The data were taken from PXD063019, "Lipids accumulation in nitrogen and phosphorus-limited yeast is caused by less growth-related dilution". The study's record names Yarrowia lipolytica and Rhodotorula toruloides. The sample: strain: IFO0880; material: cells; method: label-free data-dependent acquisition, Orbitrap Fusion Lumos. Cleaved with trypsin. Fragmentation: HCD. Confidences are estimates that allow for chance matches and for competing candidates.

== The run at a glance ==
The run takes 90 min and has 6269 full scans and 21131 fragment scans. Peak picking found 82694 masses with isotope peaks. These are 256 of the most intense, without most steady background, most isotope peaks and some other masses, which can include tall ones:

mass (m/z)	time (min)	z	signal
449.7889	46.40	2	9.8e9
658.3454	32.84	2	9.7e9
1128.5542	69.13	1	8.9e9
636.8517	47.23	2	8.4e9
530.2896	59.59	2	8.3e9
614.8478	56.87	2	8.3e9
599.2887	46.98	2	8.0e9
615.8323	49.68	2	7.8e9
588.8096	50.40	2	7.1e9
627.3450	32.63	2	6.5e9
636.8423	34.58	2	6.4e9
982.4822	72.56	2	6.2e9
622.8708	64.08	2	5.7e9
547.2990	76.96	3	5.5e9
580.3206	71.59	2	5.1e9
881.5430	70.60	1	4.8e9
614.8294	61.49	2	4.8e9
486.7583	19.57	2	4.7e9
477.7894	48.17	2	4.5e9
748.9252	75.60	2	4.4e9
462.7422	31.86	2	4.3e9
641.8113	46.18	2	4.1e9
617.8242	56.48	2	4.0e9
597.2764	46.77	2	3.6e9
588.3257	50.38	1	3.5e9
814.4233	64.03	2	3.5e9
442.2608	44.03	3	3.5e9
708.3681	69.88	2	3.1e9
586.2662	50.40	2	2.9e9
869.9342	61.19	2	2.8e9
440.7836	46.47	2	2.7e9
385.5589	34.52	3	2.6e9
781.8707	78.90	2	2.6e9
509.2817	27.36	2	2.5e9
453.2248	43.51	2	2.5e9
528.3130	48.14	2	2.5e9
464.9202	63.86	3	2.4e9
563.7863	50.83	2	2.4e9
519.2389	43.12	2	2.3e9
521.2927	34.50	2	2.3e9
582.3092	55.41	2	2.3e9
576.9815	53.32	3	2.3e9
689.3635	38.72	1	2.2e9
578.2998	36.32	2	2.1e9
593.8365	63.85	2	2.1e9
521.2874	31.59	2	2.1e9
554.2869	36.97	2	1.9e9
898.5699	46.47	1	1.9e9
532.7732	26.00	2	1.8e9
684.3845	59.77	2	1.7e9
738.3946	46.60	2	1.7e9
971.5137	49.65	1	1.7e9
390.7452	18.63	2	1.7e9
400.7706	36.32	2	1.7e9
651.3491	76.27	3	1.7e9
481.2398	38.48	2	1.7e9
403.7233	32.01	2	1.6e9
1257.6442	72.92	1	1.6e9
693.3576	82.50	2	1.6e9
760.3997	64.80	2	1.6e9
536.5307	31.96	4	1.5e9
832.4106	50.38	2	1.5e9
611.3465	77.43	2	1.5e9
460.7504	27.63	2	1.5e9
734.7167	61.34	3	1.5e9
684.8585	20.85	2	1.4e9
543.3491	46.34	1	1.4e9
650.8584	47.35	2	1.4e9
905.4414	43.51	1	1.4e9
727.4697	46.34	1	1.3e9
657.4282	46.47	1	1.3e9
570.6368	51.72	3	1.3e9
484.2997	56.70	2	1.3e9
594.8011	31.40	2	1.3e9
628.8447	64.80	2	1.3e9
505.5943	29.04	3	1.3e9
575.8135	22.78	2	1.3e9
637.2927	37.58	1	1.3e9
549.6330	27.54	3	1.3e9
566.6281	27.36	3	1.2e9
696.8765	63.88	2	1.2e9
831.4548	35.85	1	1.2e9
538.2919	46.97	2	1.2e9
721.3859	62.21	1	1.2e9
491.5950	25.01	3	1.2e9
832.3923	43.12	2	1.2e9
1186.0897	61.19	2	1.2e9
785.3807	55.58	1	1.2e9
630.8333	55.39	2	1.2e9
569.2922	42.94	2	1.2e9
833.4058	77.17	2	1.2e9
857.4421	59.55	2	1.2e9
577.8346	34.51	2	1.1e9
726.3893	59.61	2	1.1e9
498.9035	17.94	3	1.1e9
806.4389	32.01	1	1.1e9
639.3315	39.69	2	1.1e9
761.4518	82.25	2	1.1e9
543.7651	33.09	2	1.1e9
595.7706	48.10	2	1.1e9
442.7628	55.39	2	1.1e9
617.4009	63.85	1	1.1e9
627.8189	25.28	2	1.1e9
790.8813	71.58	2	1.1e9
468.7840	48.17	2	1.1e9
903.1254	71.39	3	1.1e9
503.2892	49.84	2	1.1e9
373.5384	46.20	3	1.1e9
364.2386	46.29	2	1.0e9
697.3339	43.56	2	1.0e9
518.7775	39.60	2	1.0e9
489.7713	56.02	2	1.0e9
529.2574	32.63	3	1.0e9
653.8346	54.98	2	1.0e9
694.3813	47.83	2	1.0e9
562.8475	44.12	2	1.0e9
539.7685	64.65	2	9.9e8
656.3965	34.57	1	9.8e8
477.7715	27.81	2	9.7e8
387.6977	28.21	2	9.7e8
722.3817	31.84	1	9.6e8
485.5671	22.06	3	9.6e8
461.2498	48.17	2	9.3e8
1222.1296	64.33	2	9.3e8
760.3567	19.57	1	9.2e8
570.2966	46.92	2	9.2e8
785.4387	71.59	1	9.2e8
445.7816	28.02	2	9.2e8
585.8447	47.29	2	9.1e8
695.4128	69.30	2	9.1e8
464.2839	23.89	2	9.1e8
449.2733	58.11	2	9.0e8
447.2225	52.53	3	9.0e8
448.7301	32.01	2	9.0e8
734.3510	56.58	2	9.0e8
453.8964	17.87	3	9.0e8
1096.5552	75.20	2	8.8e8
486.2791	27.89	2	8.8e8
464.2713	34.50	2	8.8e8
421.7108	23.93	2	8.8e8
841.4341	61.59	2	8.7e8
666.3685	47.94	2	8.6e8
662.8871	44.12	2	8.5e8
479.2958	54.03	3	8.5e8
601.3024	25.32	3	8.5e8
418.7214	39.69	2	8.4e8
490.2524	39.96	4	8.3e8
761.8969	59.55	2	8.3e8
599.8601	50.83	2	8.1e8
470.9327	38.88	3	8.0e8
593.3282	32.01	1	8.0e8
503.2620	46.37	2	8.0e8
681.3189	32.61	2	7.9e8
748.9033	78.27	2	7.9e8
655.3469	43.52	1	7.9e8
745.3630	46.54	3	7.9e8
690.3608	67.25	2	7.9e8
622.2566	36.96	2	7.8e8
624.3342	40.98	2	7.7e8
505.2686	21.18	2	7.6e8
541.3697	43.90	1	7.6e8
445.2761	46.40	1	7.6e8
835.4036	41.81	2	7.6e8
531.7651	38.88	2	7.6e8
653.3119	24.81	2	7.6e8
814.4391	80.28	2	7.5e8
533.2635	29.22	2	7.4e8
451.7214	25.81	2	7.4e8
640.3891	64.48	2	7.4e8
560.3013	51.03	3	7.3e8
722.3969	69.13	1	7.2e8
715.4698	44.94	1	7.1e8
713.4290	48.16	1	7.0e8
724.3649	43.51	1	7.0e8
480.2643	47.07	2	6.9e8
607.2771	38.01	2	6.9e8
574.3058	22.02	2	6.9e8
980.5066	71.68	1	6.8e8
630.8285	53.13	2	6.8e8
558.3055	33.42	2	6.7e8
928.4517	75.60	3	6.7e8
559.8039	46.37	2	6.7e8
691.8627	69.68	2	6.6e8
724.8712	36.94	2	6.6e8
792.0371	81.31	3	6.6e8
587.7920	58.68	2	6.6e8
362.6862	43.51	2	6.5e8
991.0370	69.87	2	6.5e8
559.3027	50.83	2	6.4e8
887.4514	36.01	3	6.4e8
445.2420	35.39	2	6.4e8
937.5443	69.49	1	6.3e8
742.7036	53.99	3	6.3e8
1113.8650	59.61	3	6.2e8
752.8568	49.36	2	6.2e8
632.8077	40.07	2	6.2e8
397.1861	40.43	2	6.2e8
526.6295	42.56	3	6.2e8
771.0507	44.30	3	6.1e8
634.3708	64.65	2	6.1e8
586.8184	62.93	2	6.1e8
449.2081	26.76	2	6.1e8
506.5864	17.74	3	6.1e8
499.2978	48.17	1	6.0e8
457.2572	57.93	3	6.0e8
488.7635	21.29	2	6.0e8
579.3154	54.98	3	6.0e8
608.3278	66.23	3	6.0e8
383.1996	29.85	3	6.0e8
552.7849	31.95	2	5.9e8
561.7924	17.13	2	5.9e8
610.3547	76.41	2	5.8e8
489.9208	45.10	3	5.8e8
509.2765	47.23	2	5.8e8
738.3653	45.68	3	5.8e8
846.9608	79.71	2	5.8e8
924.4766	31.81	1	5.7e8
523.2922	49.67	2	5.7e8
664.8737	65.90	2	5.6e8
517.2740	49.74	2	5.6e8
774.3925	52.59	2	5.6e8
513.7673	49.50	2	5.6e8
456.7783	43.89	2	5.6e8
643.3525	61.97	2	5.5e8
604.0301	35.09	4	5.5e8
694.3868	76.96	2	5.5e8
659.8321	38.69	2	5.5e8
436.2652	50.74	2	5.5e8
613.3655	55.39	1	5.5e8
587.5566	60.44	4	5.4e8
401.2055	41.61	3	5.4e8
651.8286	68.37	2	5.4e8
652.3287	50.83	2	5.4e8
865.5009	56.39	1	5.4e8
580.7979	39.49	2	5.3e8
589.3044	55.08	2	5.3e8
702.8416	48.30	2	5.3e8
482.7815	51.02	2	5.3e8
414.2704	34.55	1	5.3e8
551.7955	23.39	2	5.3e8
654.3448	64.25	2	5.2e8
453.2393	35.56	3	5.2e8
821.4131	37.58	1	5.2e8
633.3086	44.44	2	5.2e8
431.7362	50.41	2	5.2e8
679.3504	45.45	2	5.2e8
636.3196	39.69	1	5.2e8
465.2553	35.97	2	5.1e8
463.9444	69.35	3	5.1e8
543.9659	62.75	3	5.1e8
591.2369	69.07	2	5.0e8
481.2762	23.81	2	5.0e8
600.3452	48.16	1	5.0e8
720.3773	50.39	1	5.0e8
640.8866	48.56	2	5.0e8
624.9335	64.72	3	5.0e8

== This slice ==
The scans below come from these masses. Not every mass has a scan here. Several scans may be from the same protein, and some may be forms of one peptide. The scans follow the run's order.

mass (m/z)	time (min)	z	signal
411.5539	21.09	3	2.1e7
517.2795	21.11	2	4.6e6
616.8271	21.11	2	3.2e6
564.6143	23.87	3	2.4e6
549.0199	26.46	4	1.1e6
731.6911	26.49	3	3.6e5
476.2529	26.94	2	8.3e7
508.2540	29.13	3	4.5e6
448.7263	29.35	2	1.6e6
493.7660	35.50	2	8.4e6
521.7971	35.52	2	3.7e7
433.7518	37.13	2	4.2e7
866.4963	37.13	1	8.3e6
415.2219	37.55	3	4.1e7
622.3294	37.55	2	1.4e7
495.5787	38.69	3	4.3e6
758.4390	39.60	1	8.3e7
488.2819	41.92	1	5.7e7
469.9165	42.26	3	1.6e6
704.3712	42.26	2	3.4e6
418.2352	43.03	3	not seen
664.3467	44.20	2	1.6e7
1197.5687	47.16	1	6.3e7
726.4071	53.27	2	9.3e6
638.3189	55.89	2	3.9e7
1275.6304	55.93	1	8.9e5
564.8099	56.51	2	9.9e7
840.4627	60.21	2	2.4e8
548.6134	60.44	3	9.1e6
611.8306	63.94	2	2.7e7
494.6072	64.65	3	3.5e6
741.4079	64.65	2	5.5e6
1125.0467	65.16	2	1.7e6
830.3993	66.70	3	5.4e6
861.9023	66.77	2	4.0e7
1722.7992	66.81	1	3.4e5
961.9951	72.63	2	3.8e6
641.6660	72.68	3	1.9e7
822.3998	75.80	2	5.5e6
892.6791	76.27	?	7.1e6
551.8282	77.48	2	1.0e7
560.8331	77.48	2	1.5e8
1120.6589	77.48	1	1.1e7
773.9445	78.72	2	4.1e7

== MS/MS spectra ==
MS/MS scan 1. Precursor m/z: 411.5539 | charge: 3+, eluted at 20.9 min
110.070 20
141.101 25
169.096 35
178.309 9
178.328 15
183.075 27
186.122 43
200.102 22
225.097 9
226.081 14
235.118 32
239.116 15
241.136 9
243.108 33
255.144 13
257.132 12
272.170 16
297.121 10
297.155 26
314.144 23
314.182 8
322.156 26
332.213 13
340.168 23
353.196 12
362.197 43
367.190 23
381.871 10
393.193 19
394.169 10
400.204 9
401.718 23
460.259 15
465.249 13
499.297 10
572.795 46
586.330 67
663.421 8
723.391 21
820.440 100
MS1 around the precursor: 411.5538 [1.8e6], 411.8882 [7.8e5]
Peak labels:
110.070,immonium H
183.075,b2-NH3
200.102,b2
225.097,int HS
235.118,int PH
243.108,int QN
255.144,y2-NH3
272.170,y2
297.121,b3-NH3
314.144,b3
353.196,y6-H2O 2+
362.197,y6 2+
401.718,y7-H2O 2+
460.259,y8 2+
499.297,y4
572.795,y10-NH3 2+
586.330,y5
723.391,y6
820.440,y7
Best hit: AQNVPHSNIPR
Confidence in the match: 0.99

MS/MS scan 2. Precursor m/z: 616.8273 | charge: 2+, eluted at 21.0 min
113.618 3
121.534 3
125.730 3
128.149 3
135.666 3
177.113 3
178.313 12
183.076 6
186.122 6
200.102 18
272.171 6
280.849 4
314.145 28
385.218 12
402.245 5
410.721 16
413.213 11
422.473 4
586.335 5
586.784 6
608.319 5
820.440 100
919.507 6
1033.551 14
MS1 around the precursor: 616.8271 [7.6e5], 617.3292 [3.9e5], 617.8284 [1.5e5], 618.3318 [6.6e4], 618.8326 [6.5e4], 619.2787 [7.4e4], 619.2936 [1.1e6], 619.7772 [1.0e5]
The same neutral mass as scan 1, at another charge and at about the same time. Recurring here: that scan's b2, b3, y2, y5 and y7.
Peak labels:
183.076,b2-NH3
200.102,b2
272.171,y2
314.145,b3
385.218,a4
410.721,y7 2+
413.213,b4
586.335,y5
608.319,precursor-NH3 2+
820.440,y7
919.507,y8
1033.551,y9
Best hit: AQNVPHSNIPR
Confidence in the match: 0.99

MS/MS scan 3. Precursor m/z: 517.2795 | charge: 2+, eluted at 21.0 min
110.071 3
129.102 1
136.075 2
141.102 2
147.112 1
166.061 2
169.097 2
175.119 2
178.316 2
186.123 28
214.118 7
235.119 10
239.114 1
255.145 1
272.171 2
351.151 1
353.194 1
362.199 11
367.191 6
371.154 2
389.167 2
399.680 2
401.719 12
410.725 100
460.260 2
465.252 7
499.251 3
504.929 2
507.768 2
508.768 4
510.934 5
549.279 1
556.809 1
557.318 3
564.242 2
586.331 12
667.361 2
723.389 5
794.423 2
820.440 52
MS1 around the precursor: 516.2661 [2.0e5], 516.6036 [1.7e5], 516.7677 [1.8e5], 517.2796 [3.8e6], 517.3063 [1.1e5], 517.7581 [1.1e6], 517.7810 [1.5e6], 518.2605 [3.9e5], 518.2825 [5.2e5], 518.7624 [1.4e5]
Relative to scan 1, the neutral mass is about 199.10 Da lighter. The two peak together, so the shorter may have broken off the longer in the ion source. The peaks in common include that scan's y2, y5, y6, y6 2+, y7 and y8 2+.
Peak labels:
110.071,immonium H
175.119,y1
186.123,a2
214.118,b2
235.119,int PH
255.145,y2-NH3
272.171,y2
353.194,y6-H2O 2+
362.199,y6 2+
401.719,y7-H2O 2+
410.725,y7 2+
460.260,y8 2+
508.768,precursor-NH3 2+
549.279,int PHSNI
586.331,y5
723.389,y6
820.440,y7
Best hit: NVPHSNIPR
Confidence in the match: 0.99

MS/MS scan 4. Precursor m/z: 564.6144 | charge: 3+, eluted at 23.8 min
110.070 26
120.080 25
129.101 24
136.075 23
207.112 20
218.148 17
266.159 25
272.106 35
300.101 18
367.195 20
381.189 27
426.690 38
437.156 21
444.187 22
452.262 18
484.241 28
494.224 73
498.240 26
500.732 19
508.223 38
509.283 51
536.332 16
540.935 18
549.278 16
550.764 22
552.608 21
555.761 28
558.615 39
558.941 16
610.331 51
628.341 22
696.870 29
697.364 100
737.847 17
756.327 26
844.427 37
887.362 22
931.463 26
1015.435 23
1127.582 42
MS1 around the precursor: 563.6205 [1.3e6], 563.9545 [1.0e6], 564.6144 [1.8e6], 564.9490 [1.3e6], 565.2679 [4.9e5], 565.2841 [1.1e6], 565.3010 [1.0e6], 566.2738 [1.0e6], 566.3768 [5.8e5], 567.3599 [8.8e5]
Peak labels:
110.070,immonium H
120.080,immonium F
129.101,y1-H2O
218.148,y2
266.159,int HK
272.106,a2
300.101,b2
381.189,b6 2+
437.156,b3
452.262,y4
498.240,b8 2+
509.283,y5
540.935,y14 3+
558.615,precursor-H2O 3+
558.941,precursor-NH3 3+
610.331,y6
628.341,y12 2+
696.870,y13 2+
697.364,y7
737.847,b13 2+
844.427,y8
931.463,y9
1127.582,y11
Best hit: AC(nem)HKPVSFSTGPHAK
Confidence in the match: 0.99

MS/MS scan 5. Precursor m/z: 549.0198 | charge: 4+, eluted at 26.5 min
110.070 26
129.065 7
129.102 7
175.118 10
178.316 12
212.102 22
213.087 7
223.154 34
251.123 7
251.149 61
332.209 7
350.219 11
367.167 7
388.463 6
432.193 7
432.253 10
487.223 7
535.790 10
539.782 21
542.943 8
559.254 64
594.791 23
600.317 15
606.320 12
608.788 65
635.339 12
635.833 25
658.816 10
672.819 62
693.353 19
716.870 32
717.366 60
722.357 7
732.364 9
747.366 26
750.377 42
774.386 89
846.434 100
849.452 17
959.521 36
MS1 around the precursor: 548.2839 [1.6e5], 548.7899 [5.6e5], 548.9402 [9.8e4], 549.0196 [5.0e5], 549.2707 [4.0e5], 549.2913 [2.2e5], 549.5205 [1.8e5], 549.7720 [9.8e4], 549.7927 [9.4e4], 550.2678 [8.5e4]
Peak labels:
175.118,y1
432.253,y4
487.223,b10 2+
559.254,b12 2+
606.320,y6
608.788,b13 2+
672.819,b14 2+
693.353,y7
722.357,b15 2+
732.364,y8-H2O
750.377,y8
849.452,y9
Best hit: RGGRDDSSAASGVQVGSSSGLSR
Confidence in the match: 0.90

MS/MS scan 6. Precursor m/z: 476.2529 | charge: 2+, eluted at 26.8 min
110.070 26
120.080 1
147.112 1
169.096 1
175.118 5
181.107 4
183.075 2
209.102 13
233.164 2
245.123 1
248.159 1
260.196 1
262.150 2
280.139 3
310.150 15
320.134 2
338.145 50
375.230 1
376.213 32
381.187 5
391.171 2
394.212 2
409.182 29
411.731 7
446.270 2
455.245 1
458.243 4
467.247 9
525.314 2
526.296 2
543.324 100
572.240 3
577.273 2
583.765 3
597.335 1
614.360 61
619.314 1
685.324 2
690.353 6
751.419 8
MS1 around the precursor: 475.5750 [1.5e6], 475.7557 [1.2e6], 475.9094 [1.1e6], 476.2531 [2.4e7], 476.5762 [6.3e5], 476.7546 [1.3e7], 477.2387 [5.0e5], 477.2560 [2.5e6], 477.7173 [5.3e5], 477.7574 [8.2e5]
Peak labels:
110.070,immonium H
169.096,int AP
175.118,y1
181.107,int AH-CO
183.075,b2-H2O
209.102,int AH
245.123,y2-NH3
262.150,y2
280.139,int AHA
310.150,a3
320.134,b3-H2O
338.145,b3
375.230,y3
376.213,y7 2+
381.187,a4
391.171,b4-H2O
409.182,b4
411.731,y8 2+
446.270,y4
467.247,precursor-H2O 2+
525.314,y5-H2O
526.296,y5-NH3
543.324,y5
577.273,b6
597.335,y6-NH3
614.360,y6
690.353,b7
751.419,y7
Best hit: (ac)-SAHAPALSR
Confidence in the match: 0.99

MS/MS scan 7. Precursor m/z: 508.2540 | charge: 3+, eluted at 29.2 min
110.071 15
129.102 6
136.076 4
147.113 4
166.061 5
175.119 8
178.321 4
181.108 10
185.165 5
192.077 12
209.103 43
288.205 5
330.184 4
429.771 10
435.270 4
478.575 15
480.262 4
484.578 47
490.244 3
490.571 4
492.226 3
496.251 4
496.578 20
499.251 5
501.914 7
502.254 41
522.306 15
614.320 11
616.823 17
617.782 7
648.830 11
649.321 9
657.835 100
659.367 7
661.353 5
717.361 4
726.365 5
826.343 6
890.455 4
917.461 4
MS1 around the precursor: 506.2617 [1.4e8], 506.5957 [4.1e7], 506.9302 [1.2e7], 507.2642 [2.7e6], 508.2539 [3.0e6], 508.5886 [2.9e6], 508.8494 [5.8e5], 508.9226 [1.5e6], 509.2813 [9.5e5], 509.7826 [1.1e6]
Peak labels:
110.071,immonium H
175.119,y1
181.108,a2
209.103,b2
288.205,y2
330.184,y5 2+
435.270,y3
484.578,y12 3+
492.226,b9-H2O 2+
502.254,precursor-H2O 3+
522.306,y4
614.320,y10 2+
648.830,y11-H2O 2+
649.321,y11-NH3 2+
657.835,y11 2+
659.367,y5
717.361,y12-H2O 2+
726.365,y12 2+
Best hit: AHSSH(ox)LTNHSFLR
Confidence in the match: 0.50

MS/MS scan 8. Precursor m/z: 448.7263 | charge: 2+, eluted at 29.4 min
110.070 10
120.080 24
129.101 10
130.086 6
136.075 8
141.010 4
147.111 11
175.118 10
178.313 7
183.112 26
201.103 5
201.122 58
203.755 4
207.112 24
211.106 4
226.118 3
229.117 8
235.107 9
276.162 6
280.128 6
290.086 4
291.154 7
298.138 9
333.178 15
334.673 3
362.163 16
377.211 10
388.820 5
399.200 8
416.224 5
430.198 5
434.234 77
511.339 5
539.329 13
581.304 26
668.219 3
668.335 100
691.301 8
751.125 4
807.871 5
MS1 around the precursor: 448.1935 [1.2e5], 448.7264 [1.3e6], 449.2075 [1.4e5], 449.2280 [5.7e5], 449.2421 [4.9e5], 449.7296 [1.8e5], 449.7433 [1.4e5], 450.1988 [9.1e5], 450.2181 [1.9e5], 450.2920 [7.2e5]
Peak labels:
120.080,immonium F
175.118,y1
201.122,a2
207.112,int SF-CO
211.106,b2-H2O
229.117,b2
235.107,int SF
276.162,y2
291.154,y5 2+
298.138,b3-H2O
334.673,y6 2+
377.211,y3
416.224,y4-H2O
434.234,y4
581.304,y5
668.335,y6
Best hit: EVSFGTTR
Confidence in the match: 0.99

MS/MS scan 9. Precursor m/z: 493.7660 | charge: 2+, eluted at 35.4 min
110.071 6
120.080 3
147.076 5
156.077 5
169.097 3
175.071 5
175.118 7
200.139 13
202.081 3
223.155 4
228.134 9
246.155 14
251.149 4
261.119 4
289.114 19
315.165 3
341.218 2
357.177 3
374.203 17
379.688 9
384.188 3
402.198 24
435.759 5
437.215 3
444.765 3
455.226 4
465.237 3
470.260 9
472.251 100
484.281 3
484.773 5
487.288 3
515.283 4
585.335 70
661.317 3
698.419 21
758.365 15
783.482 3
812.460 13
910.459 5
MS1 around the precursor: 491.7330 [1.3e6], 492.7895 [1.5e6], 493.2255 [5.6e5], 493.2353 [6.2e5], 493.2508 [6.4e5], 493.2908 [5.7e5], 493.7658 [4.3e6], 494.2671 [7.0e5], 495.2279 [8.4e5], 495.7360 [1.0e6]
Peak labels:
147.076,a2
175.071,b2
175.118,y1
200.139,int NI-CO
202.081,int SN
228.134,int NI
246.155,y2
261.119,a3
289.114,b3
315.165,int SNI
341.218,int NII
374.203,a4
384.188,b4-H2O
402.198,b4
455.226,y4-NH3
472.251,y4
487.288,a5
515.283,b5
585.335,y5
698.419,y6
812.460,y7
Best hit: SSNIIPEAR
Confidence in the match: 0.99

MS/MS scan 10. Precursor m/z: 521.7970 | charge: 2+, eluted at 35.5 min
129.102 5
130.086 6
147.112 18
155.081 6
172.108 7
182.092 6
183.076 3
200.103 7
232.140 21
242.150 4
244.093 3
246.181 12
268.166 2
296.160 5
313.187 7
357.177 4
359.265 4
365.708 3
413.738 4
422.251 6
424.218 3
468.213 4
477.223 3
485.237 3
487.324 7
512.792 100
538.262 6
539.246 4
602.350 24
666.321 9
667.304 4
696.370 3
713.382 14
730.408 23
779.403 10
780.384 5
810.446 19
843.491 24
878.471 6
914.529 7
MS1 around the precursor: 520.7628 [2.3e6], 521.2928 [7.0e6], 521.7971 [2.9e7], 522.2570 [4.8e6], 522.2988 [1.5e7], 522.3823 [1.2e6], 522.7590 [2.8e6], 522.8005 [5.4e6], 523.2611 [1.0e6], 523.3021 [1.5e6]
Peak labels:
129.102,y1-H2O
130.086,y1-NH3
147.112,y1
172.108,a2
182.092,b2-H2O
183.076,b2-NH3
200.103,b2
242.150,int LQ
244.093,int QD
246.181,y2
296.160,b3-NH3
313.187,b3
357.177,int LQD
359.265,y3
365.708,y6 2+
413.738,y7-NH3 2+
422.251,y7 2+
424.218,b4-NH3
485.237,int LQDQ
487.324,y4
512.792,precursor-H2O 2+
538.262,b5-H2O
539.246,b5-NH3
602.350,y5
666.321,b6-H2O
667.304,b6-NH3
713.382,y6-NH3
730.408,y6
779.403,b7-H2O
780.384,b7-NH3
843.491,y7
878.471,b8-H2O
914.529,y8
Best hit: QALQDQIVK
Confidence in the match: 0.99

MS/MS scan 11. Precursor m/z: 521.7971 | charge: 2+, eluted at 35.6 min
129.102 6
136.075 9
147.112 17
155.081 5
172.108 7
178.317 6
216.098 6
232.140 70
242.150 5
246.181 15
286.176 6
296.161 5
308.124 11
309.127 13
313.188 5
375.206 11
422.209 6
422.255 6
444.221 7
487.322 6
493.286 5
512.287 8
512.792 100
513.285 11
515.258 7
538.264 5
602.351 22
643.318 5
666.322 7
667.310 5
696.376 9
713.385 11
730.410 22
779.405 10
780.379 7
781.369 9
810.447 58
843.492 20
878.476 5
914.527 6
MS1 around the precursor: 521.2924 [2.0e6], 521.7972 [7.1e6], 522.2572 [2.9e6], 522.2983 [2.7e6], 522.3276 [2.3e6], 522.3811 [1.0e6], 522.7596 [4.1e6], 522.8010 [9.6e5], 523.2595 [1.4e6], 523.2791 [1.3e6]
The same precursor as scan 10 and at about the same time. Recurring here: that scan's y1, y2, y4, y5, y6, y7, y7 2+ and y8.
Peak labels:
129.102,y1-H2O
147.112,y1
172.108,a2
242.150,int LQ
246.181,y2
296.161,b3-NH3
313.188,b3
422.255,y7 2+
487.322,y4
512.792,precursor-H2O 2+
513.285,precursor-NH3 2+
538.264,b5-H2O
602.351,y5
666.322,b6-H2O
667.310,b6-NH3
713.385,y6-NH3
730.410,y6
779.405,b7-H2O
780.379,b7-NH3
843.492,y7
878.476,b8-H2O
914.527,y8
Best hit: QALQDQIVK
Confidence in the match: 0.99

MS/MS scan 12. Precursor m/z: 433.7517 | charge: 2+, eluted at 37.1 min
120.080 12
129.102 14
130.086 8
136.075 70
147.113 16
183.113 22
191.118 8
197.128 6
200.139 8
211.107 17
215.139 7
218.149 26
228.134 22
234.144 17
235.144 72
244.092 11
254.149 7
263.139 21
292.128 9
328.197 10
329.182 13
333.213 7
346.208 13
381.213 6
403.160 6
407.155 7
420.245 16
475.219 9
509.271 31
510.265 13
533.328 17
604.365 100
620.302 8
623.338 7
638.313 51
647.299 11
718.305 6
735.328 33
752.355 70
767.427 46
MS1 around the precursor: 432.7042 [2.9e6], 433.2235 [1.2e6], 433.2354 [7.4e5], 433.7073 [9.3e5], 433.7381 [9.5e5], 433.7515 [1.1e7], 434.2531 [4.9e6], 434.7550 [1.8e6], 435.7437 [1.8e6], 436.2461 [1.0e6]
Peak labels:
129.102,y1-H2O
130.086,y1-NH3
136.075,immonium Y
147.113,y1
234.144,y2
235.144,a2
263.139,b2
333.213,y3
420.245,y4
533.328,y5
604.365,y6
767.427,y7
Best hit: VYALSVSK
Confidence in the match: 0.99

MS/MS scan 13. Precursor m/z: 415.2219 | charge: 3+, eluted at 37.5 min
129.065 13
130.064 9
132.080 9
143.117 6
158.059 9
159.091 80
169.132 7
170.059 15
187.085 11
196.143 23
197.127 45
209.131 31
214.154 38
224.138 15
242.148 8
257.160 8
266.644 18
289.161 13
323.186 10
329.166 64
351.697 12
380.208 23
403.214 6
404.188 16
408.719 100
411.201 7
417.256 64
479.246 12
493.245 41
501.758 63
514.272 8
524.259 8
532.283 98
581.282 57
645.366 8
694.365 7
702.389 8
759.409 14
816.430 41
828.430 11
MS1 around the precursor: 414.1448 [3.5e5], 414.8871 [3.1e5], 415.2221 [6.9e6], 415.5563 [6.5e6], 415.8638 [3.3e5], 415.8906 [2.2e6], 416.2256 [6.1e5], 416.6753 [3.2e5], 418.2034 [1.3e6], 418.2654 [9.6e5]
Peak labels:
159.091,immonium W
209.131,y4 2+
214.154,a2
224.138,b2-H2O
242.148,b2
266.644,y5 2+
323.186,y6 2+
351.697,y7 2+
380.208,y8 2+
408.719,y9 2+
411.201,b3-NH3
417.256,y4
493.245,y10-NH3 2+
501.758,y10 2+
514.272,y5-H2O
524.259,b5-H2O
532.283,y5
581.282,b6-H2O
645.366,y6
694.365,b7-H2O
702.389,y7
759.409,y8
816.430,y9
Best hit: QIWGGGLDGGRK
Confidence in the match: 0.99

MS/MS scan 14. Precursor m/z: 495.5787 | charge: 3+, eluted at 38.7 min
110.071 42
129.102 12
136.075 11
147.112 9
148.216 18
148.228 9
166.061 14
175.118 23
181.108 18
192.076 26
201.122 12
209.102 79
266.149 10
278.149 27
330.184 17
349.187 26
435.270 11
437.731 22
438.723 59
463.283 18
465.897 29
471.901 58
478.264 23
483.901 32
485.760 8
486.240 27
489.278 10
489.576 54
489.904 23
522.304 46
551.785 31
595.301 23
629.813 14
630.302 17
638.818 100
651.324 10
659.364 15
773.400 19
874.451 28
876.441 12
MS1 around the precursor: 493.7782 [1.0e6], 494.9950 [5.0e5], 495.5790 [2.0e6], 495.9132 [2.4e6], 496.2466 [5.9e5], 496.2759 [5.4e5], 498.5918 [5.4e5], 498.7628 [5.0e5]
Peak labels:
110.071,immonium H
175.118,y1
181.108,a2
209.102,b2
330.184,y5 2+
435.270,y3
437.731,y7 2+
471.901,y12 3+
485.760,y8-NH3 2+
489.576,precursor-H2O 3+
489.904,precursor-NH3 3+
522.304,y4
551.785,y9 2+
595.301,y10 2+
629.813,y11-H2O 2+
630.302,y11-NH3 2+
638.818,y11 2+
659.364,y5
773.400,y6
874.451,y7
Best hit: AHSSDLTNHSFLR
Confidence in the match: 0.99

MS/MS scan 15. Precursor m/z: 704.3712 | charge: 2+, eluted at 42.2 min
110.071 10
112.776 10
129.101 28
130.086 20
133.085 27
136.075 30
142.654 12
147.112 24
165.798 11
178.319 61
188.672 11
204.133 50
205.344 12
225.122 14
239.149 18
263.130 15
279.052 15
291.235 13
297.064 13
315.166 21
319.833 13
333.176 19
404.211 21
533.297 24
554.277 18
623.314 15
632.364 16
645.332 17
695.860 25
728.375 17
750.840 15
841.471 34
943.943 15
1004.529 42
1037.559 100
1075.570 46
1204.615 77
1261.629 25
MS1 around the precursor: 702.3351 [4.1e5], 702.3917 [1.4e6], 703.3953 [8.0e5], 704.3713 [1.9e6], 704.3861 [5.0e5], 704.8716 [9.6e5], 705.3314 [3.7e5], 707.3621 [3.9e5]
Peak labels:
129.101,y1-H2O
130.086,y1-NH3
136.075,immonium Y
147.112,y1
204.133,y2
239.149,b2-NH3
315.166,y3-H2O
333.176,y3
404.211,y4
695.860,precursor-NH3 2+
728.375,b6
841.471,b7
1004.529,b8
1075.570,b9
1204.615,b10
1261.629,b11
Best hit: VRFNPNLYAEGK
Confidence in the match: 0.99

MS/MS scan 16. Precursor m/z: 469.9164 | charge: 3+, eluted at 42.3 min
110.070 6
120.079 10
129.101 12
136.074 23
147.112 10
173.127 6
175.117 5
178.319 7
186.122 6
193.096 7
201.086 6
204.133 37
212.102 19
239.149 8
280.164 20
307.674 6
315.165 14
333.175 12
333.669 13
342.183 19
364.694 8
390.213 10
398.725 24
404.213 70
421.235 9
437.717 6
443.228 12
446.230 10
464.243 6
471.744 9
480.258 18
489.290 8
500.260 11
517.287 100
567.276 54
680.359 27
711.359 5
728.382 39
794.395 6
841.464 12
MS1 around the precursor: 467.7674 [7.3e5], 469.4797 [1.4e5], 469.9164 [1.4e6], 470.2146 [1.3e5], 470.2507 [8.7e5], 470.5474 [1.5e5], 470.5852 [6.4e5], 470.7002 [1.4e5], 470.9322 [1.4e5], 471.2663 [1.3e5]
The same neutral mass as scan 15, at another charge and at about the same time. The peaks in common include scan 15's b6, b7, y1, y2, y3 and y4.
Peak labels:
120.079,b2-NH3 2+
129.101,y1-H2O
136.074,immonium Y
147.112,y1
186.122,y2-H2O
201.086,int AE
204.133,y2
212.102,int NP
239.149,b2-NH3
307.674,b5 2+
315.165,y3-H2O
333.175,y3
364.694,b6 2+
404.213,y4
421.235,b7 2+
437.717,y8-NH3 2+
446.230,y8 2+
464.243,precursor-NH3 3+
489.290,a4
500.260,b4-NH3
517.287,b4
567.276,y5
680.359,y6
711.359,b6-NH3
728.382,b6
794.395,y7
841.464,b7
Best hit: VRFNPNLYAEGK
Confidence in the match: 0.99

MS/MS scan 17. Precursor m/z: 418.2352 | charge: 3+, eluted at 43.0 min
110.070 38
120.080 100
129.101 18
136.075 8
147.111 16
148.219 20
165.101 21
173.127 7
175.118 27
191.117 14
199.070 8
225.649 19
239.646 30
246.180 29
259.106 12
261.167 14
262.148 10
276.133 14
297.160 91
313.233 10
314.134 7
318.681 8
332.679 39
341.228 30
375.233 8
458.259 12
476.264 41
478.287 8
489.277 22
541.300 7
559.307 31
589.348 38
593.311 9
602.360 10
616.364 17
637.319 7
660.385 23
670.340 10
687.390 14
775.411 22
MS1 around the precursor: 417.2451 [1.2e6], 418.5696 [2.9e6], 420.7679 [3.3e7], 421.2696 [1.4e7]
Peak labels:
110.070,immonium H
175.118,y1
239.646,b4 2+
297.160,b5 2+
313.233,a3
332.679,b6 2+
341.228,b3
476.264,y4
478.287,b4
589.348,y5
593.311,b5
660.385,y6
775.411,y7
Best hit: RALHDALCVVR
Confidence in the match: 0.80
Not ruled out: RALHDAICVVR, probability 0.15

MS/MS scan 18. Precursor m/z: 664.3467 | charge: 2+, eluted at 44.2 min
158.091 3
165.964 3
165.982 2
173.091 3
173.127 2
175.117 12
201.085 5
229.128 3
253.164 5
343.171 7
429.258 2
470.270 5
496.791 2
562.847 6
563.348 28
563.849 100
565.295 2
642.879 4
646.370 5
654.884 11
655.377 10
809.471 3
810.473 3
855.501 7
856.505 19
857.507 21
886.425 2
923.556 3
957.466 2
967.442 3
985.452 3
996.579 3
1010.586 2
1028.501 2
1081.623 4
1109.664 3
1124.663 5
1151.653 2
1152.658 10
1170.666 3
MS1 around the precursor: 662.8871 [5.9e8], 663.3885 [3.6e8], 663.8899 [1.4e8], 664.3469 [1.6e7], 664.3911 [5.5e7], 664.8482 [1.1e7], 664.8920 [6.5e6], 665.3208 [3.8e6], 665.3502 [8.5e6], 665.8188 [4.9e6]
Peak labels:
173.127,a2
565.295,y5
886.425,y8
957.466,y9
1028.501,y10
Best hit: SIVAAASYPAYSK
Confidence in the match: 0.90

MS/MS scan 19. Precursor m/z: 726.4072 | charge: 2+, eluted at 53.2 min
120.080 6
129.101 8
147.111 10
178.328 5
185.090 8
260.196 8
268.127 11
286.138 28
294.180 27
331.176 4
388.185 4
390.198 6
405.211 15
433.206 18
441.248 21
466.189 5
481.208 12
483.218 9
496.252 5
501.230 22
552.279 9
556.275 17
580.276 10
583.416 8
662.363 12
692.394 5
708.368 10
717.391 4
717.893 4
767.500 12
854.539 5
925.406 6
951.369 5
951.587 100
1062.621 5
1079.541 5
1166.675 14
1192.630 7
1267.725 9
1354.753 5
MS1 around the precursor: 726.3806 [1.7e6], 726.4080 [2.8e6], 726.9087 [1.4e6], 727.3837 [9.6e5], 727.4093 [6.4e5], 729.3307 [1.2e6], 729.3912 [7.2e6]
Peak labels:
129.101,y1-H2O
147.111,y1
185.090,b2
260.196,y2
268.127,b3-H2O
286.138,b3
483.218,b5-H2O
501.230,b5
580.276,b6-H2O
583.416,y5
717.391,precursor-H2O 2+
717.893,precursor-NH3 2+
767.500,y7
854.539,y8
951.587,y9
1062.621,y10-NH3
1079.541,b11
1166.675,y11
1192.630,b12
1267.725,y12
1354.753,y13
Best hit: PSTSQPSPSPLILK
Confidence in the match: 0.99

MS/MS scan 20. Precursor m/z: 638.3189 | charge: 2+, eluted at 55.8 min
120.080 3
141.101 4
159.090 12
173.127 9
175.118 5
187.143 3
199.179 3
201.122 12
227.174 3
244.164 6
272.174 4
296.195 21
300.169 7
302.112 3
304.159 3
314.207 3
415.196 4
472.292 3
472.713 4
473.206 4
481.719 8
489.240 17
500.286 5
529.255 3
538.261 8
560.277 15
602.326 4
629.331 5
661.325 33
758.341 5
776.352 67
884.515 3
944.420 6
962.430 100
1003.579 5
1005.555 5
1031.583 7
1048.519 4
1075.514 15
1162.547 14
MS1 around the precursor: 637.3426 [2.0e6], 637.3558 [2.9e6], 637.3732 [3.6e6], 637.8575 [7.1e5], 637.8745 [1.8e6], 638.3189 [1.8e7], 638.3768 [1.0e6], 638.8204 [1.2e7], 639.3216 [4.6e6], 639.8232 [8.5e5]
Peak labels:
159.090,immonium W
173.127,a2
175.118,y1
201.122,b2
272.174,int IW-CO
296.195,b3-H2O
300.169,int IW
302.112,int WD
304.159,y2
314.207,b3
415.196,y3-NH3
472.292,a4
472.713,y8-H2O 2+
473.206,y8-NH3 2+
481.719,y8 2+
489.240,y4
500.286,b4
529.255,y9-H2O 2+
538.261,y9 2+
560.277,y5
661.325,y6
758.341,y7-H2O
776.352,y7
944.420,y8-H2O
962.430,y8
1075.514,y9
1162.547,y10
Best hit: LSIWDTAGQER
Confidence in the match: 0.99

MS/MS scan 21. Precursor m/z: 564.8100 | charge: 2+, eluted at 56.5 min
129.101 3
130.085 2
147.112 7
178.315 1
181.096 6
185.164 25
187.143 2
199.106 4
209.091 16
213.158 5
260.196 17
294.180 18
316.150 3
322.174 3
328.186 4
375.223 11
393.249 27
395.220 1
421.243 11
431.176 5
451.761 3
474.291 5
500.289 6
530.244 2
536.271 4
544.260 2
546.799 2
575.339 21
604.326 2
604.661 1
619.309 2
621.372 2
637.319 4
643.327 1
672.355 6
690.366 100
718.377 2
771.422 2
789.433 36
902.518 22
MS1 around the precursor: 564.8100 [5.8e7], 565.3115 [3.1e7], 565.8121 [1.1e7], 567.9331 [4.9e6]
Peak labels:
129.101,y1-H2O
130.085,y1-NH3
147.112,y1
185.164,int LV-CO
199.106,a2
209.091,b2-H2O
213.158,int LV
260.196,y2
316.150,int VDT
322.174,b3-H2O
328.186,int LVD
375.223,y3
395.220,y7 2+
421.243,b4-H2O
431.176,int DTVD
451.761,y8 2+
474.291,y4
500.289,y9 2+
536.271,b5-H2O
575.339,y5
637.319,b6-H2O
672.355,y6-H2O
690.366,y6
771.422,y7-H2O
789.433,y7
902.518,y8
Best hit: EPLVDTVDLK
Confidence in the match: 0.99

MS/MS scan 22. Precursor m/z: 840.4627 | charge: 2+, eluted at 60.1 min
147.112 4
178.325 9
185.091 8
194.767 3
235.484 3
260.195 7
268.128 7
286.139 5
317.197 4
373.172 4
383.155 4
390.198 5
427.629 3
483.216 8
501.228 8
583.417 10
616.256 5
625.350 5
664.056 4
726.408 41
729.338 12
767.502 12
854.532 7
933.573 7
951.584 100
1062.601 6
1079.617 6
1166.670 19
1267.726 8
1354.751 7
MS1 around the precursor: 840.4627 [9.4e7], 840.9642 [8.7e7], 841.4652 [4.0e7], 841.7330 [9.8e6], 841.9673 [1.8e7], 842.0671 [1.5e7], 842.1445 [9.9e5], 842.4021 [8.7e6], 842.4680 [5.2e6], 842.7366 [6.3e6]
Relative to scan 19, this peptide measures about 228.11 Da heavier. The peaks in common include scan 19's y2, y5, y7, y8, y9, y11, y12 and y13. Moved by the same mass: scan 19's b5 to 729.338 (b7 here).
Peak labels:
147.112,y1
185.091,int PS
260.195,y2
268.128,int PST-H2O
286.139,int PST
373.172,int PSTS
501.228,int PSTSQ
583.417,y5
625.350,y12-H2O 2+
726.408,y14 2+
729.338,b7
767.502,y7
854.532,y8
933.573,y9-H2O
951.584,y9
1062.601,y10-NH3
1166.670,y11
1267.726,y12
1354.751,y13
Best hit: IDPSTSQPSPSPLILK
Confidence in the match: 0.99

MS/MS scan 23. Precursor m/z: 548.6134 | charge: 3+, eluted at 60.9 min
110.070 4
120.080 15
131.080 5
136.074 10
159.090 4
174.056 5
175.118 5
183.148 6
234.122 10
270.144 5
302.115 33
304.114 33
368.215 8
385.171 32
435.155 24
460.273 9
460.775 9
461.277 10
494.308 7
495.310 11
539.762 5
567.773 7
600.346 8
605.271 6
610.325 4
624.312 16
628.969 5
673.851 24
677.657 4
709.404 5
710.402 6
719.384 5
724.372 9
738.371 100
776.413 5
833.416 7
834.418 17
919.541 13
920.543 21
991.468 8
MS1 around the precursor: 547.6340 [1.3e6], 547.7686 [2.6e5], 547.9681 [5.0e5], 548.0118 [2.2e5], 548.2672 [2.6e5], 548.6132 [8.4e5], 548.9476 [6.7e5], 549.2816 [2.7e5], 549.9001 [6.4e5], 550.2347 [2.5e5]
Peak labels: none
Best hit: not identified

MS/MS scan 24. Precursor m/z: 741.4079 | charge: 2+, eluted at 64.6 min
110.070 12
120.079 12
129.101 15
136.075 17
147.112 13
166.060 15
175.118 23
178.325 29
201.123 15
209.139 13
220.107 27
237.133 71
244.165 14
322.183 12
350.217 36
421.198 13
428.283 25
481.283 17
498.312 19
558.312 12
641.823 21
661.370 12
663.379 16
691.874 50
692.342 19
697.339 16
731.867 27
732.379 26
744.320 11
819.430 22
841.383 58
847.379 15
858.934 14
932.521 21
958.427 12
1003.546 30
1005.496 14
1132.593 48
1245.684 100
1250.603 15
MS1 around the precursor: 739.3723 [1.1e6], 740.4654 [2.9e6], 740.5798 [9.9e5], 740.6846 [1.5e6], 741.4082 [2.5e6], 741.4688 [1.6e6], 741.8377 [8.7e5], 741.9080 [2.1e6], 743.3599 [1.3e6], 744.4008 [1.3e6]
Peak labels:
110.070,immonium H
129.101,y1-H2O
147.112,y1
201.123,int LS
209.139,a2
237.133,b2
350.217,b3
661.370,y5
663.379,b6
691.874,y12 2+
819.430,y7
932.521,y8
1003.546,y9
1132.593,y10
1245.684,y11
Best hit: VHLEALSAWNTIK
Confidence in the match: 0.99

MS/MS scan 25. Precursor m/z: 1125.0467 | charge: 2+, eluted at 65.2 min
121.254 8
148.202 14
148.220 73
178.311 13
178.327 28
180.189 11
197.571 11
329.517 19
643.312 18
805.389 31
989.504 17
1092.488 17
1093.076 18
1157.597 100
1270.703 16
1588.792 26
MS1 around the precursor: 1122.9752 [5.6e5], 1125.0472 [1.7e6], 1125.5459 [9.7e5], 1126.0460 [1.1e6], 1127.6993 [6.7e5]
Peak labels:
643.312,b8-H2O
805.389,y8
989.504,y10
1092.488,b12
1157.597,y12
1270.703,y13
1588.792,y16
Best hit: ASSAATATGM(ox)NLPAALGQAGDMVK
Confidence in the match: 0.60

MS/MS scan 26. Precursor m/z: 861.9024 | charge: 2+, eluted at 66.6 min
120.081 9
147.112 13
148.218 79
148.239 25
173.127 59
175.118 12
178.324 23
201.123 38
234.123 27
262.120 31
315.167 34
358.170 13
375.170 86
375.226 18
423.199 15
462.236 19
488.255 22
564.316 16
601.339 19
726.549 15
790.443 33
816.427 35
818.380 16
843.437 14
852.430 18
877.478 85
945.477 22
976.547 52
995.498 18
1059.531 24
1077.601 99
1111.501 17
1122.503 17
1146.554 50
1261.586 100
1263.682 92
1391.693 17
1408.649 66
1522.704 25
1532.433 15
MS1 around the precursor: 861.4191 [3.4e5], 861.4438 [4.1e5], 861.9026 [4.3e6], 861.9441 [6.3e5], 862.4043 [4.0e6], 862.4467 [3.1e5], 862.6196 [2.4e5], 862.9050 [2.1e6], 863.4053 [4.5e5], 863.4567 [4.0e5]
Peak labels:
120.081,immonium F
147.112,y1
173.127,a2
201.123,b2
234.123,int NF-CO
262.120,int NF
315.167,b3
375.170,y2
462.236,b4
488.255,y3
601.339,y4
816.427,y6
818.380,y13 2+
945.477,y7
1059.531,y8
1146.554,y9
1261.586,y10
1408.649,y11
1522.704,y12
Best hit: SLNFDSNESQLIC(nem)K
Confidence in the match: 0.99

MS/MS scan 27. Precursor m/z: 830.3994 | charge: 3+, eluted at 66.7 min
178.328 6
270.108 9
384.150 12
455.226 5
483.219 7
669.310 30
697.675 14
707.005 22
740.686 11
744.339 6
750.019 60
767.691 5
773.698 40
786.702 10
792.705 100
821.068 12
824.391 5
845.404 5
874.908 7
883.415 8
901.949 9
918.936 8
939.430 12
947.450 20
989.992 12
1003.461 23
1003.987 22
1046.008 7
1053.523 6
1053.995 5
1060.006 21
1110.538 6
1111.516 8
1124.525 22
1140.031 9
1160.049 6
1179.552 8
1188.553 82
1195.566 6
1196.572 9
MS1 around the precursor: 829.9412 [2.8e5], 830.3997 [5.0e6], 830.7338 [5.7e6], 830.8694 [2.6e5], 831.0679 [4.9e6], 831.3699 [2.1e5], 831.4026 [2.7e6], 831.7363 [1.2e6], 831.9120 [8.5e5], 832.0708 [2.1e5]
Peak labels: none
Best hit: not identified

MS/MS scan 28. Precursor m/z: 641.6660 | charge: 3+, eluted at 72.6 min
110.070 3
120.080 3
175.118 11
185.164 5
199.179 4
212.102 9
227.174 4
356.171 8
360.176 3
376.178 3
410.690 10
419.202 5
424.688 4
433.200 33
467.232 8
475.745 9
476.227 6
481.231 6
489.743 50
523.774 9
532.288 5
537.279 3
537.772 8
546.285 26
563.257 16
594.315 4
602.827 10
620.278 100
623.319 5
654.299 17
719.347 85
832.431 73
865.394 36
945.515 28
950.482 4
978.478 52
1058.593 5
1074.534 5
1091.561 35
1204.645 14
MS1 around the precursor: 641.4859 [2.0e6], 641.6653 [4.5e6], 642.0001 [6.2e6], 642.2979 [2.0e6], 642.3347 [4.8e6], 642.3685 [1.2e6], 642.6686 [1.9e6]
Peak labels:
110.070,immonium H
120.080,immonium F
175.118,y1
199.179,int LL-CO
212.102,int NP
227.174,int LL
356.171,b3
360.176,y6 2+
376.178,b7 2+
424.688,b8-NH3 2+
433.200,b8 2+
476.227,y3
481.231,b9-NH3 2+
489.743,b9 2+
537.279,b10-H2O 2+
537.772,b10-NH3 2+
546.285,b10 2+
563.257,y4
594.315,b11-NH3 2+
602.827,b11 2+
620.278,y5
654.299,b6
719.347,y6
832.431,y7
865.394,b8
945.515,y8
950.482,a9
978.478,b9
1058.593,y9
1074.534,b10-NH3
1091.561,b10
1204.645,b11
Best hit: AFHPSNPNLLLVGSWDR
Confidence in the match: 0.99

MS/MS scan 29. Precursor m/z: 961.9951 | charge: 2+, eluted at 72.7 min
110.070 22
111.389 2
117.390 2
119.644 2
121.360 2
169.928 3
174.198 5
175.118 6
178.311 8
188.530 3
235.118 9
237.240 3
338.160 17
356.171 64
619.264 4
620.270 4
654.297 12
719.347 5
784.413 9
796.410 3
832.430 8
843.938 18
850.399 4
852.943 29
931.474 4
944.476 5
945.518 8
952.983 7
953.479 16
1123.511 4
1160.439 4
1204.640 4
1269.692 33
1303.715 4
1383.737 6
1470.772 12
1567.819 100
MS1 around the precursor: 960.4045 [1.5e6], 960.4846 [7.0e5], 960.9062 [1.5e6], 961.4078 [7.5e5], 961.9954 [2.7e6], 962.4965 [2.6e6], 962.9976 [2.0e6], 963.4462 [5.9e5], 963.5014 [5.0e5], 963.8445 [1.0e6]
Same neutral mass as scan 28, in a different charge state and at about the same time. The peaks in common include that scan's b3, b6, b11, y1, y6, y7 and y8.
Peak labels:
110.070,immonium H
175.118,y1
235.118,int HP
338.160,b3-H2O
356.171,b3
654.297,b6
719.347,y6
784.413,y14 2+
832.430,y7
843.938,y15-H2O 2+
852.943,y15 2+
945.518,y8
952.983,precursor-H2O 2+
953.479,precursor-NH3 2+
1204.640,b11
1269.692,y11
1303.715,b12
1383.737,y12
1470.772,y13
1567.819,y14
Best hit: AFHPSNPNLLLVGSWDR
Confidence in the match: 0.99

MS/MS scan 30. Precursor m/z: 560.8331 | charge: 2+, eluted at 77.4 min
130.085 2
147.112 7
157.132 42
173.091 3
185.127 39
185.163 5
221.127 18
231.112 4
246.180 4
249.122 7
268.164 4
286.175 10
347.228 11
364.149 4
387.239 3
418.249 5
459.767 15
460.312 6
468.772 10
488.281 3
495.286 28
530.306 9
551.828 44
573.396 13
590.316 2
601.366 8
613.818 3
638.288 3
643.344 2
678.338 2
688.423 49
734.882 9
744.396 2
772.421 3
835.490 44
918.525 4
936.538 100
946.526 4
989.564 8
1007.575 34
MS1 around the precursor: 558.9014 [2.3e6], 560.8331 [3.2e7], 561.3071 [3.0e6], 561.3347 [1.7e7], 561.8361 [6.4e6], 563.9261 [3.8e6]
Peak labels:
130.085,y1-NH3
147.112,y1
157.132,a2
173.091,int AT
185.127,b2
221.127,int TF-CO
231.112,int TF-H2O
246.180,y2
249.122,int TF
268.164,b3-H2O
286.175,b3
347.228,y3
364.149,int TFD
418.249,y7 2+
459.767,y8-H2O 2+
460.312,y4
468.772,y8 2+
495.286,y9-H2O 2+
551.828,precursor-H2O 2+
573.396,y5
643.344,b6-H2O
688.423,y6
835.490,y7
918.525,y8-H2O
936.538,y8
989.564,y9-H2O
1007.575,y9
Best hit: LATFDLLTVK
Confidence in the match: 0.99

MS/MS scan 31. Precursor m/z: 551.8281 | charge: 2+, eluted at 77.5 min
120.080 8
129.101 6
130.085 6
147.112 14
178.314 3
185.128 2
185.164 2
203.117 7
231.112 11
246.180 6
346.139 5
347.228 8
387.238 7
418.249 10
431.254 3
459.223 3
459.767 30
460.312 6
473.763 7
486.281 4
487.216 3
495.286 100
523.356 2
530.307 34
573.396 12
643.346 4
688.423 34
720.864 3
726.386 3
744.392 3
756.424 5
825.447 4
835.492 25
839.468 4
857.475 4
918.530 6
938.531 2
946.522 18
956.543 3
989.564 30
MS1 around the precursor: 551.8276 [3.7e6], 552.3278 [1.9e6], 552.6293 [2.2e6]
Against scan 30, the neutral mass is about 18.01 Da lighter. Recurring here: that scan's y1, y2, y3, y4, y5, y6, y7 and y7 2+. Moved by the same mass, divided by the ion's charge: scan 30's y8 to 918.530, y8 2+ to 459.767, y9 to 989.564.
Peak labels:
120.080,immonium F
129.101,y1-H2O
130.085,y1-NH3
147.112,y1
185.128,b2
203.117,int T(-h2o)F-CO
231.112,int T(-h2o)F
246.180,y2
346.139,int T(-h2o)FD
347.228,y3
418.249,y7 2+
459.223,int T(-h2o)FDL
459.767,y8 2+
460.312,y4
486.281,y9-H2O 2+
495.286,y9 2+
573.396,y5
643.346,b6
688.423,y6
756.424,b7
835.492,y7
839.468,b8-H2O
857.475,b8
918.530,y8
938.531,b9-H2O
956.543,b9
989.564,y9
Best hit: LAT(-h2o)FDLLTVK
Confidence in the match: 0.90

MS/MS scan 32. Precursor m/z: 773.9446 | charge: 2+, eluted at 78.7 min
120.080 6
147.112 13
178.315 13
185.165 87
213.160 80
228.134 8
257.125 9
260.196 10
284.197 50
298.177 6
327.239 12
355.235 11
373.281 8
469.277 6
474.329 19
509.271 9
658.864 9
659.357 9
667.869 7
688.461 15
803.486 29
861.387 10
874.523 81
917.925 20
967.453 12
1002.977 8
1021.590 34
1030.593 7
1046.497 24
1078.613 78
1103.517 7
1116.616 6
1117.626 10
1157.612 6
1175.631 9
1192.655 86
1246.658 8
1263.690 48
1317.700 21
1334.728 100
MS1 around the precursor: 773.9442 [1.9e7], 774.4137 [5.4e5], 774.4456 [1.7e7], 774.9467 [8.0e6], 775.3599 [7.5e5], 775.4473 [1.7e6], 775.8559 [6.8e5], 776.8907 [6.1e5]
Peak labels:
120.080,immonium F
147.112,y1
185.165,a2
213.160,b2
257.125,int AAN
260.196,y2
284.197,b3
327.239,a4
355.235,b4
373.281,y3
469.277,b5
474.329,y4
509.271,b6-NH3
658.864,y13-H2O 2+
659.357,y13-NH3 2+
667.869,y13 2+
688.461,y6
803.486,y7
874.523,y8
1021.590,y9
1078.613,y10
1175.631,y11-NH3
1192.655,y11
1246.658,y12-NH3
1263.690,y12
1317.700,y13-NH3
1334.728,y13
Best hit: IVAANGFADTITLIK
Confidence in the match: 0.99

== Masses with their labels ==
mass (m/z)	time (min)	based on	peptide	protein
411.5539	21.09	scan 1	AQNVPHSNIPR	BY PROTMAP: gi|472583454|gb|EMS21087.1| RRM domain-containing protein [Rhodosporidium toruloides NP11] gi|647396813|emb|CDR39386.1| RHTO0S04e04610g1_1 [Rhodosporidium toruloides] (A0A0K3CJX6)
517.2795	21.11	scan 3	NVPHSNIPR	BY PROTMAP: gi|472583454|gb|EMS21087.1| RRM domain-containing protein [Rhodosporidium toruloides NP11] gi|647396813|emb|CDR39386.1| RHTO0S04e04610g1_1 [Rhodosporidium toruloides] (A0A0K3CJX6)
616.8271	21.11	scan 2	AQNVPHSNIPR	BY PROTMAP: gi|472583454|gb|EMS21087.1| RRM domain-containing protein [Rhodosporidium toruloides NP11] gi|647396813|emb|CDR39386.1| RHTO0S04e04610g1_1 [Rhodosporidium toruloides] (A0A0K3CJX6)
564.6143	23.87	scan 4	AC(nem)HKPVSFSTGPHAK	type I protein arginine methyltransferase (A0A061BHV1)
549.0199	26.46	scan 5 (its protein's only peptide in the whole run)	RGGRDDSSAASGVQVGSSSGLSR	BY PROTMAP: gi|647394599|emb|CDR35830.1| RHTO0S01e08042g1_1 [Rhodosporidium toruloides] (A0A0K3CKV0) (rests on one peptide)
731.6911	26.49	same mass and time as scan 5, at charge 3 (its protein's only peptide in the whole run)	RGGRDDSSAASGVQVGSSSGLSR	BY PROTMAP: gi|647394599|emb|CDR35830.1| RHTO0S01e08042g1_1 [Rhodosporidium toruloides] (A0A0K3CKV0) (rests on one peptide)
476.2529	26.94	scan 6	(ac)-SAHAPALSR	BY PROTMAP: gi|472584498|gb|EMS22092.1| MFS transporter, siderophore-iron:H+ symporter [Rhodosporidium toruloides NP11] gi|647395161|emb|CDR36381.1| RHTO0S02e01376g1_1 [Rhodosporidium toruloides] (A0A0K3CP58)
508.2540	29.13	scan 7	AHSSH(ox)LTNHSFLR (uncertain)	RHTO0S11e06282g1_1 (A0A061B7M6), if the peptide is right
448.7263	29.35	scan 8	EVSFGTTR	T-complex protein 1 subunit epsilon (A0A0K3CS15)
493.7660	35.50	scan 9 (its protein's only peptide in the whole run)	SSNIIPEAR	BY PROTMAP: gi|472587293|gb|EMS24792.1| Rho guanyl-nucleotide exchange factor [Rhodosporidium toruloides NP11] gi|647401220|emb|CDR47302.1| RHTO0S14e01948g1_1 [Rhodosporidium toruloides] (A0A0K3CAI0) (rests on one peptide)
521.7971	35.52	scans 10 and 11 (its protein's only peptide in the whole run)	QALQDQIVK	Zeta toxin domain-containing protein (A0A0K3CE01) (rests on one peptide)
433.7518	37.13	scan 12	VYALSVSK	BY PROTMAP: gi|472584823|gb|EMS22398.1| cell cycle arrest protein BUB3 [Rhodosporidium toruloides NP11] gi|647401042|emb|CDR46980.1| RHTO0S13e04346g1_1 [Rhodosporidium toruloides] (A0A0K3CRC7)
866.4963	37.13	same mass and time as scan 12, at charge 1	VYALSVSK	BY PROTMAP: gi|472584823|gb|EMS22398.1| cell cycle arrest protein BUB3 [Rhodosporidium toruloides NP11] gi|647401042|emb|CDR46980.1| RHTO0S13e04346g1_1 [Rhodosporidium toruloides] (A0A0K3CRC7)
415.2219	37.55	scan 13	QIWGGGLDGGRK	RHTO0S11e06282g1_1 (A0A061B7M6)
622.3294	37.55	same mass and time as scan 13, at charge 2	QIWGGGLDGGRK	RHTO0S11e06282g1_1 (A0A061B7M6)
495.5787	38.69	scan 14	AHSSDLTNHSFLR	a variant or close relative of RHTO0S11e06282g1_1 (A0A061B7M6)
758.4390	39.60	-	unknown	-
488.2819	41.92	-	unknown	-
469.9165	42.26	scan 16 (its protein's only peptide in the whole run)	VRFNPNLYAEGK	BY PROTMAP: gi|647394255|emb|CDR35483.1| RHTO0S01e00254g1_1 [Rhodosporidium toruloides] (A0A0K3CLQ3) (rests on one peptide)
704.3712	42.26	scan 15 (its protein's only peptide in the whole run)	VRFNPNLYAEGK	BY PROTMAP: gi|647394255|emb|CDR35483.1| RHTO0S01e00254g1_1 [Rhodosporidium toruloides] (A0A0K3CLQ3) (rests on one peptide)
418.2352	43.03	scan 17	RALHDALCVVR (I or L uncertain)	T-complex protein 1 subunit epsilon (A0A0K3CS15)
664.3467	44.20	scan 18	SIVAAASYPAYSK	BY PROTMAP: gi|472584498|gb|EMS22092.1| MFS transporter, siderophore-iron:H+ symporter [Rhodosporidium toruloides NP11] gi|647395161|emb|CDR36381.1| RHTO0S02e01376g1_1 [Rhodosporidium toruloides] (A0A0K3CP58)
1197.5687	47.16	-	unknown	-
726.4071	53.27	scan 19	PSTSQPSPSPLILK	BY PROTMAP: gi|472584823|gb|EMS22398.1| cell cycle arrest protein BUB3 [Rhodosporidium toruloides NP11] gi|647401042|emb|CDR46980.1| RHTO0S13e04346g1_1 [Rhodosporidium toruloides] (A0A0K3CRC7)
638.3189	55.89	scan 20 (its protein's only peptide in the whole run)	LSIWDTAGQER	BY PROTMAP: gi|342321243|gb|EGU13177.1| Septin [Rhodotorula glutinis ATCC 204091] (A0A0K3CKP7) (rests on one peptide)
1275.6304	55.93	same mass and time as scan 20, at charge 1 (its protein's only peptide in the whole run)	LSIWDTAGQER	BY PROTMAP: gi|342321243|gb|EGU13177.1| Septin [Rhodotorula glutinis ATCC 204091] (A0A0K3CKP7) (rests on one peptide)
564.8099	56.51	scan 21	EPLVDTVDLK	type I protein arginine methyltransferase (A0A061BHV1)
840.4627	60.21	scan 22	IDPSTSQPSPSPLILK	BY PROTMAP: gi|472584823|gb|EMS22398.1| cell cycle arrest protein BUB3 [Rhodosporidium toruloides NP11] gi|647401042|emb|CDR46980.1| RHTO0S13e04346g1_1 [Rhodosporidium toruloides] (A0A0K3CRC7)
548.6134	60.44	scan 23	unknown	-
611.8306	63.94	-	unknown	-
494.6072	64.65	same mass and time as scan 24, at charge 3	VHLEALSAWNTIK	RHTO0S11e06282g1_1 (A0A061B7M6)
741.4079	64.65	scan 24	VHLEALSAWNTIK	RHTO0S11e06282g1_1 (A0A061B7M6)
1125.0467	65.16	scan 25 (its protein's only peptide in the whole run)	ASSAATATGM(ox)NLPAALGQAGDMVK (uncertain)	BY PROTMAP: gi|647396754|emb|CDR39251.1| RHTO0S04e03246g1_1 [Rhodosporidium toruloides] (A0A0K3CK11), if the peptide is right (rests on one peptide)
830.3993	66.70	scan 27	unknown	-
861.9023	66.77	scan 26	SLNFDSNESQLIC(nem)K	BY PROTMAP: gi|472584823|gb|EMS22398.1| cell cycle arrest protein BUB3 [Rhodosporidium toruloides NP11] gi|647401042|emb|CDR46980.1| RHTO0S13e04346g1_1 [Rhodosporidium toruloides] (A0A0K3CRC7)
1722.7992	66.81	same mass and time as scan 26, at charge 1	SLNFDSNESQLIC(nem)K	BY PROTMAP: gi|472584823|gb|EMS22398.1| cell cycle arrest protein BUB3 [Rhodosporidium toruloides NP11] gi|647401042|emb|CDR46980.1| RHTO0S13e04346g1_1 [Rhodosporidium toruloides] (A0A0K3CRC7)
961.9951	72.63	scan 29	AFHPSNPNLLLVGSWDR	BY PROTMAP: gi|472584823|gb|EMS22398.1| cell cycle arrest protein BUB3 [Rhodosporidium toruloides NP11] gi|647401042|emb|CDR46980.1| RHTO0S13e04346g1_1 [Rhodosporidium toruloides] (A0A0K3CRC7)
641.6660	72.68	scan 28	AFHPSNPNLLLVGSWDR	BY PROTMAP: gi|472584823|gb|EMS22398.1| cell cycle arrest protein BUB3 [Rhodosporidium toruloides NP11] gi|647401042|emb|CDR46980.1| RHTO0S13e04346g1_1 [Rhodosporidium toruloides] (A0A0K3CRC7)
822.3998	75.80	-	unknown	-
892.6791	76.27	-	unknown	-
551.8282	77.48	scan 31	LAT(-h2o)FDLLTVK	type I protein arginine methyltransferase (A0A061BHV1)
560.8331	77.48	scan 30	LATFDLLTVK	type I protein arginine methyltransferase (A0A061BHV1)
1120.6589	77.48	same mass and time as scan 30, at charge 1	LATFDLLTVK	type I protein arginine methyltransferase (A0A061BHV1)
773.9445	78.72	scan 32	IVAANGFADTITLIK	type I protein arginine methyltransferase (A0A061BHV1)

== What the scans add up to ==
- Scans 1, 2 and 3: 2 peptides of BY PROTMAP: gi|472583454|gb|EMS21087.1| RRM domain-containing protein [Rhodosporidium toruloides NP11] gi|647396813|emb|CDR39386.1| RHTO0S04e04610g1_1 [Rhodosporidium toruloides] (FGENESH: predicted gene_9.169, A0A0K3CJX6). These scans cover residues 223-233 of its 428 residues.
- Scans 4, 21, 30, 31 and 32: 4 peptides of type I protein arginine methyltransferase (RHTO0S_21e02674g, A0A061BHV1). These scans cover residues 103-117, 208-217, 226-235 and 268-282 of its 344 residues.
- Scans 6 and 18: 2 peptides of BY PROTMAP: gi|472584498|gb|EMS22092.1| MFS transporter, siderophore-iron:H+ symporter [Rhodosporidium toruloides NP11] gi|647395161|emb|CDR36381.1| RHTO0S02e01376g1_1 [Rhodosporidium toruloides] (FGENESH: predicted gene_17.118, A0A0K3CP58). These scans cover residues 2-10 and 114-126 of its 605 residues.
- Scans 8 and 17: 2 peptides of T-complex protein 1 subunit epsilon (FGENESH: predicted gene_17.4, A0A0K3CS15). These scans cover residues 364-371 and 403-413 of its 548 residues.
- Scans 12, 19, 22, 26, 28 and 29: 5 peptides of BY PROTMAP: gi|472584823|gb|EMS22398.1| cell cycle arrest protein BUB3 [Rhodosporidium toruloides NP11] gi|647401042|emb|CDR46980.1| RHTO0S13e04346g1_1 [Rhodosporidium toruloides] (FGENESH: predicted gene_18.70, A0A0K3CRC7). These scans cover residues 20-36, 82-95, 126-141 and 146-153 of its 348 residues.
- Scans 13, 14 and 24: 3 peptides of RHTO0S11e06282g1_1 (RHTO0S_11e06282g, A0A061B7M6) or of its close relatives. Scan 7 may belong here too.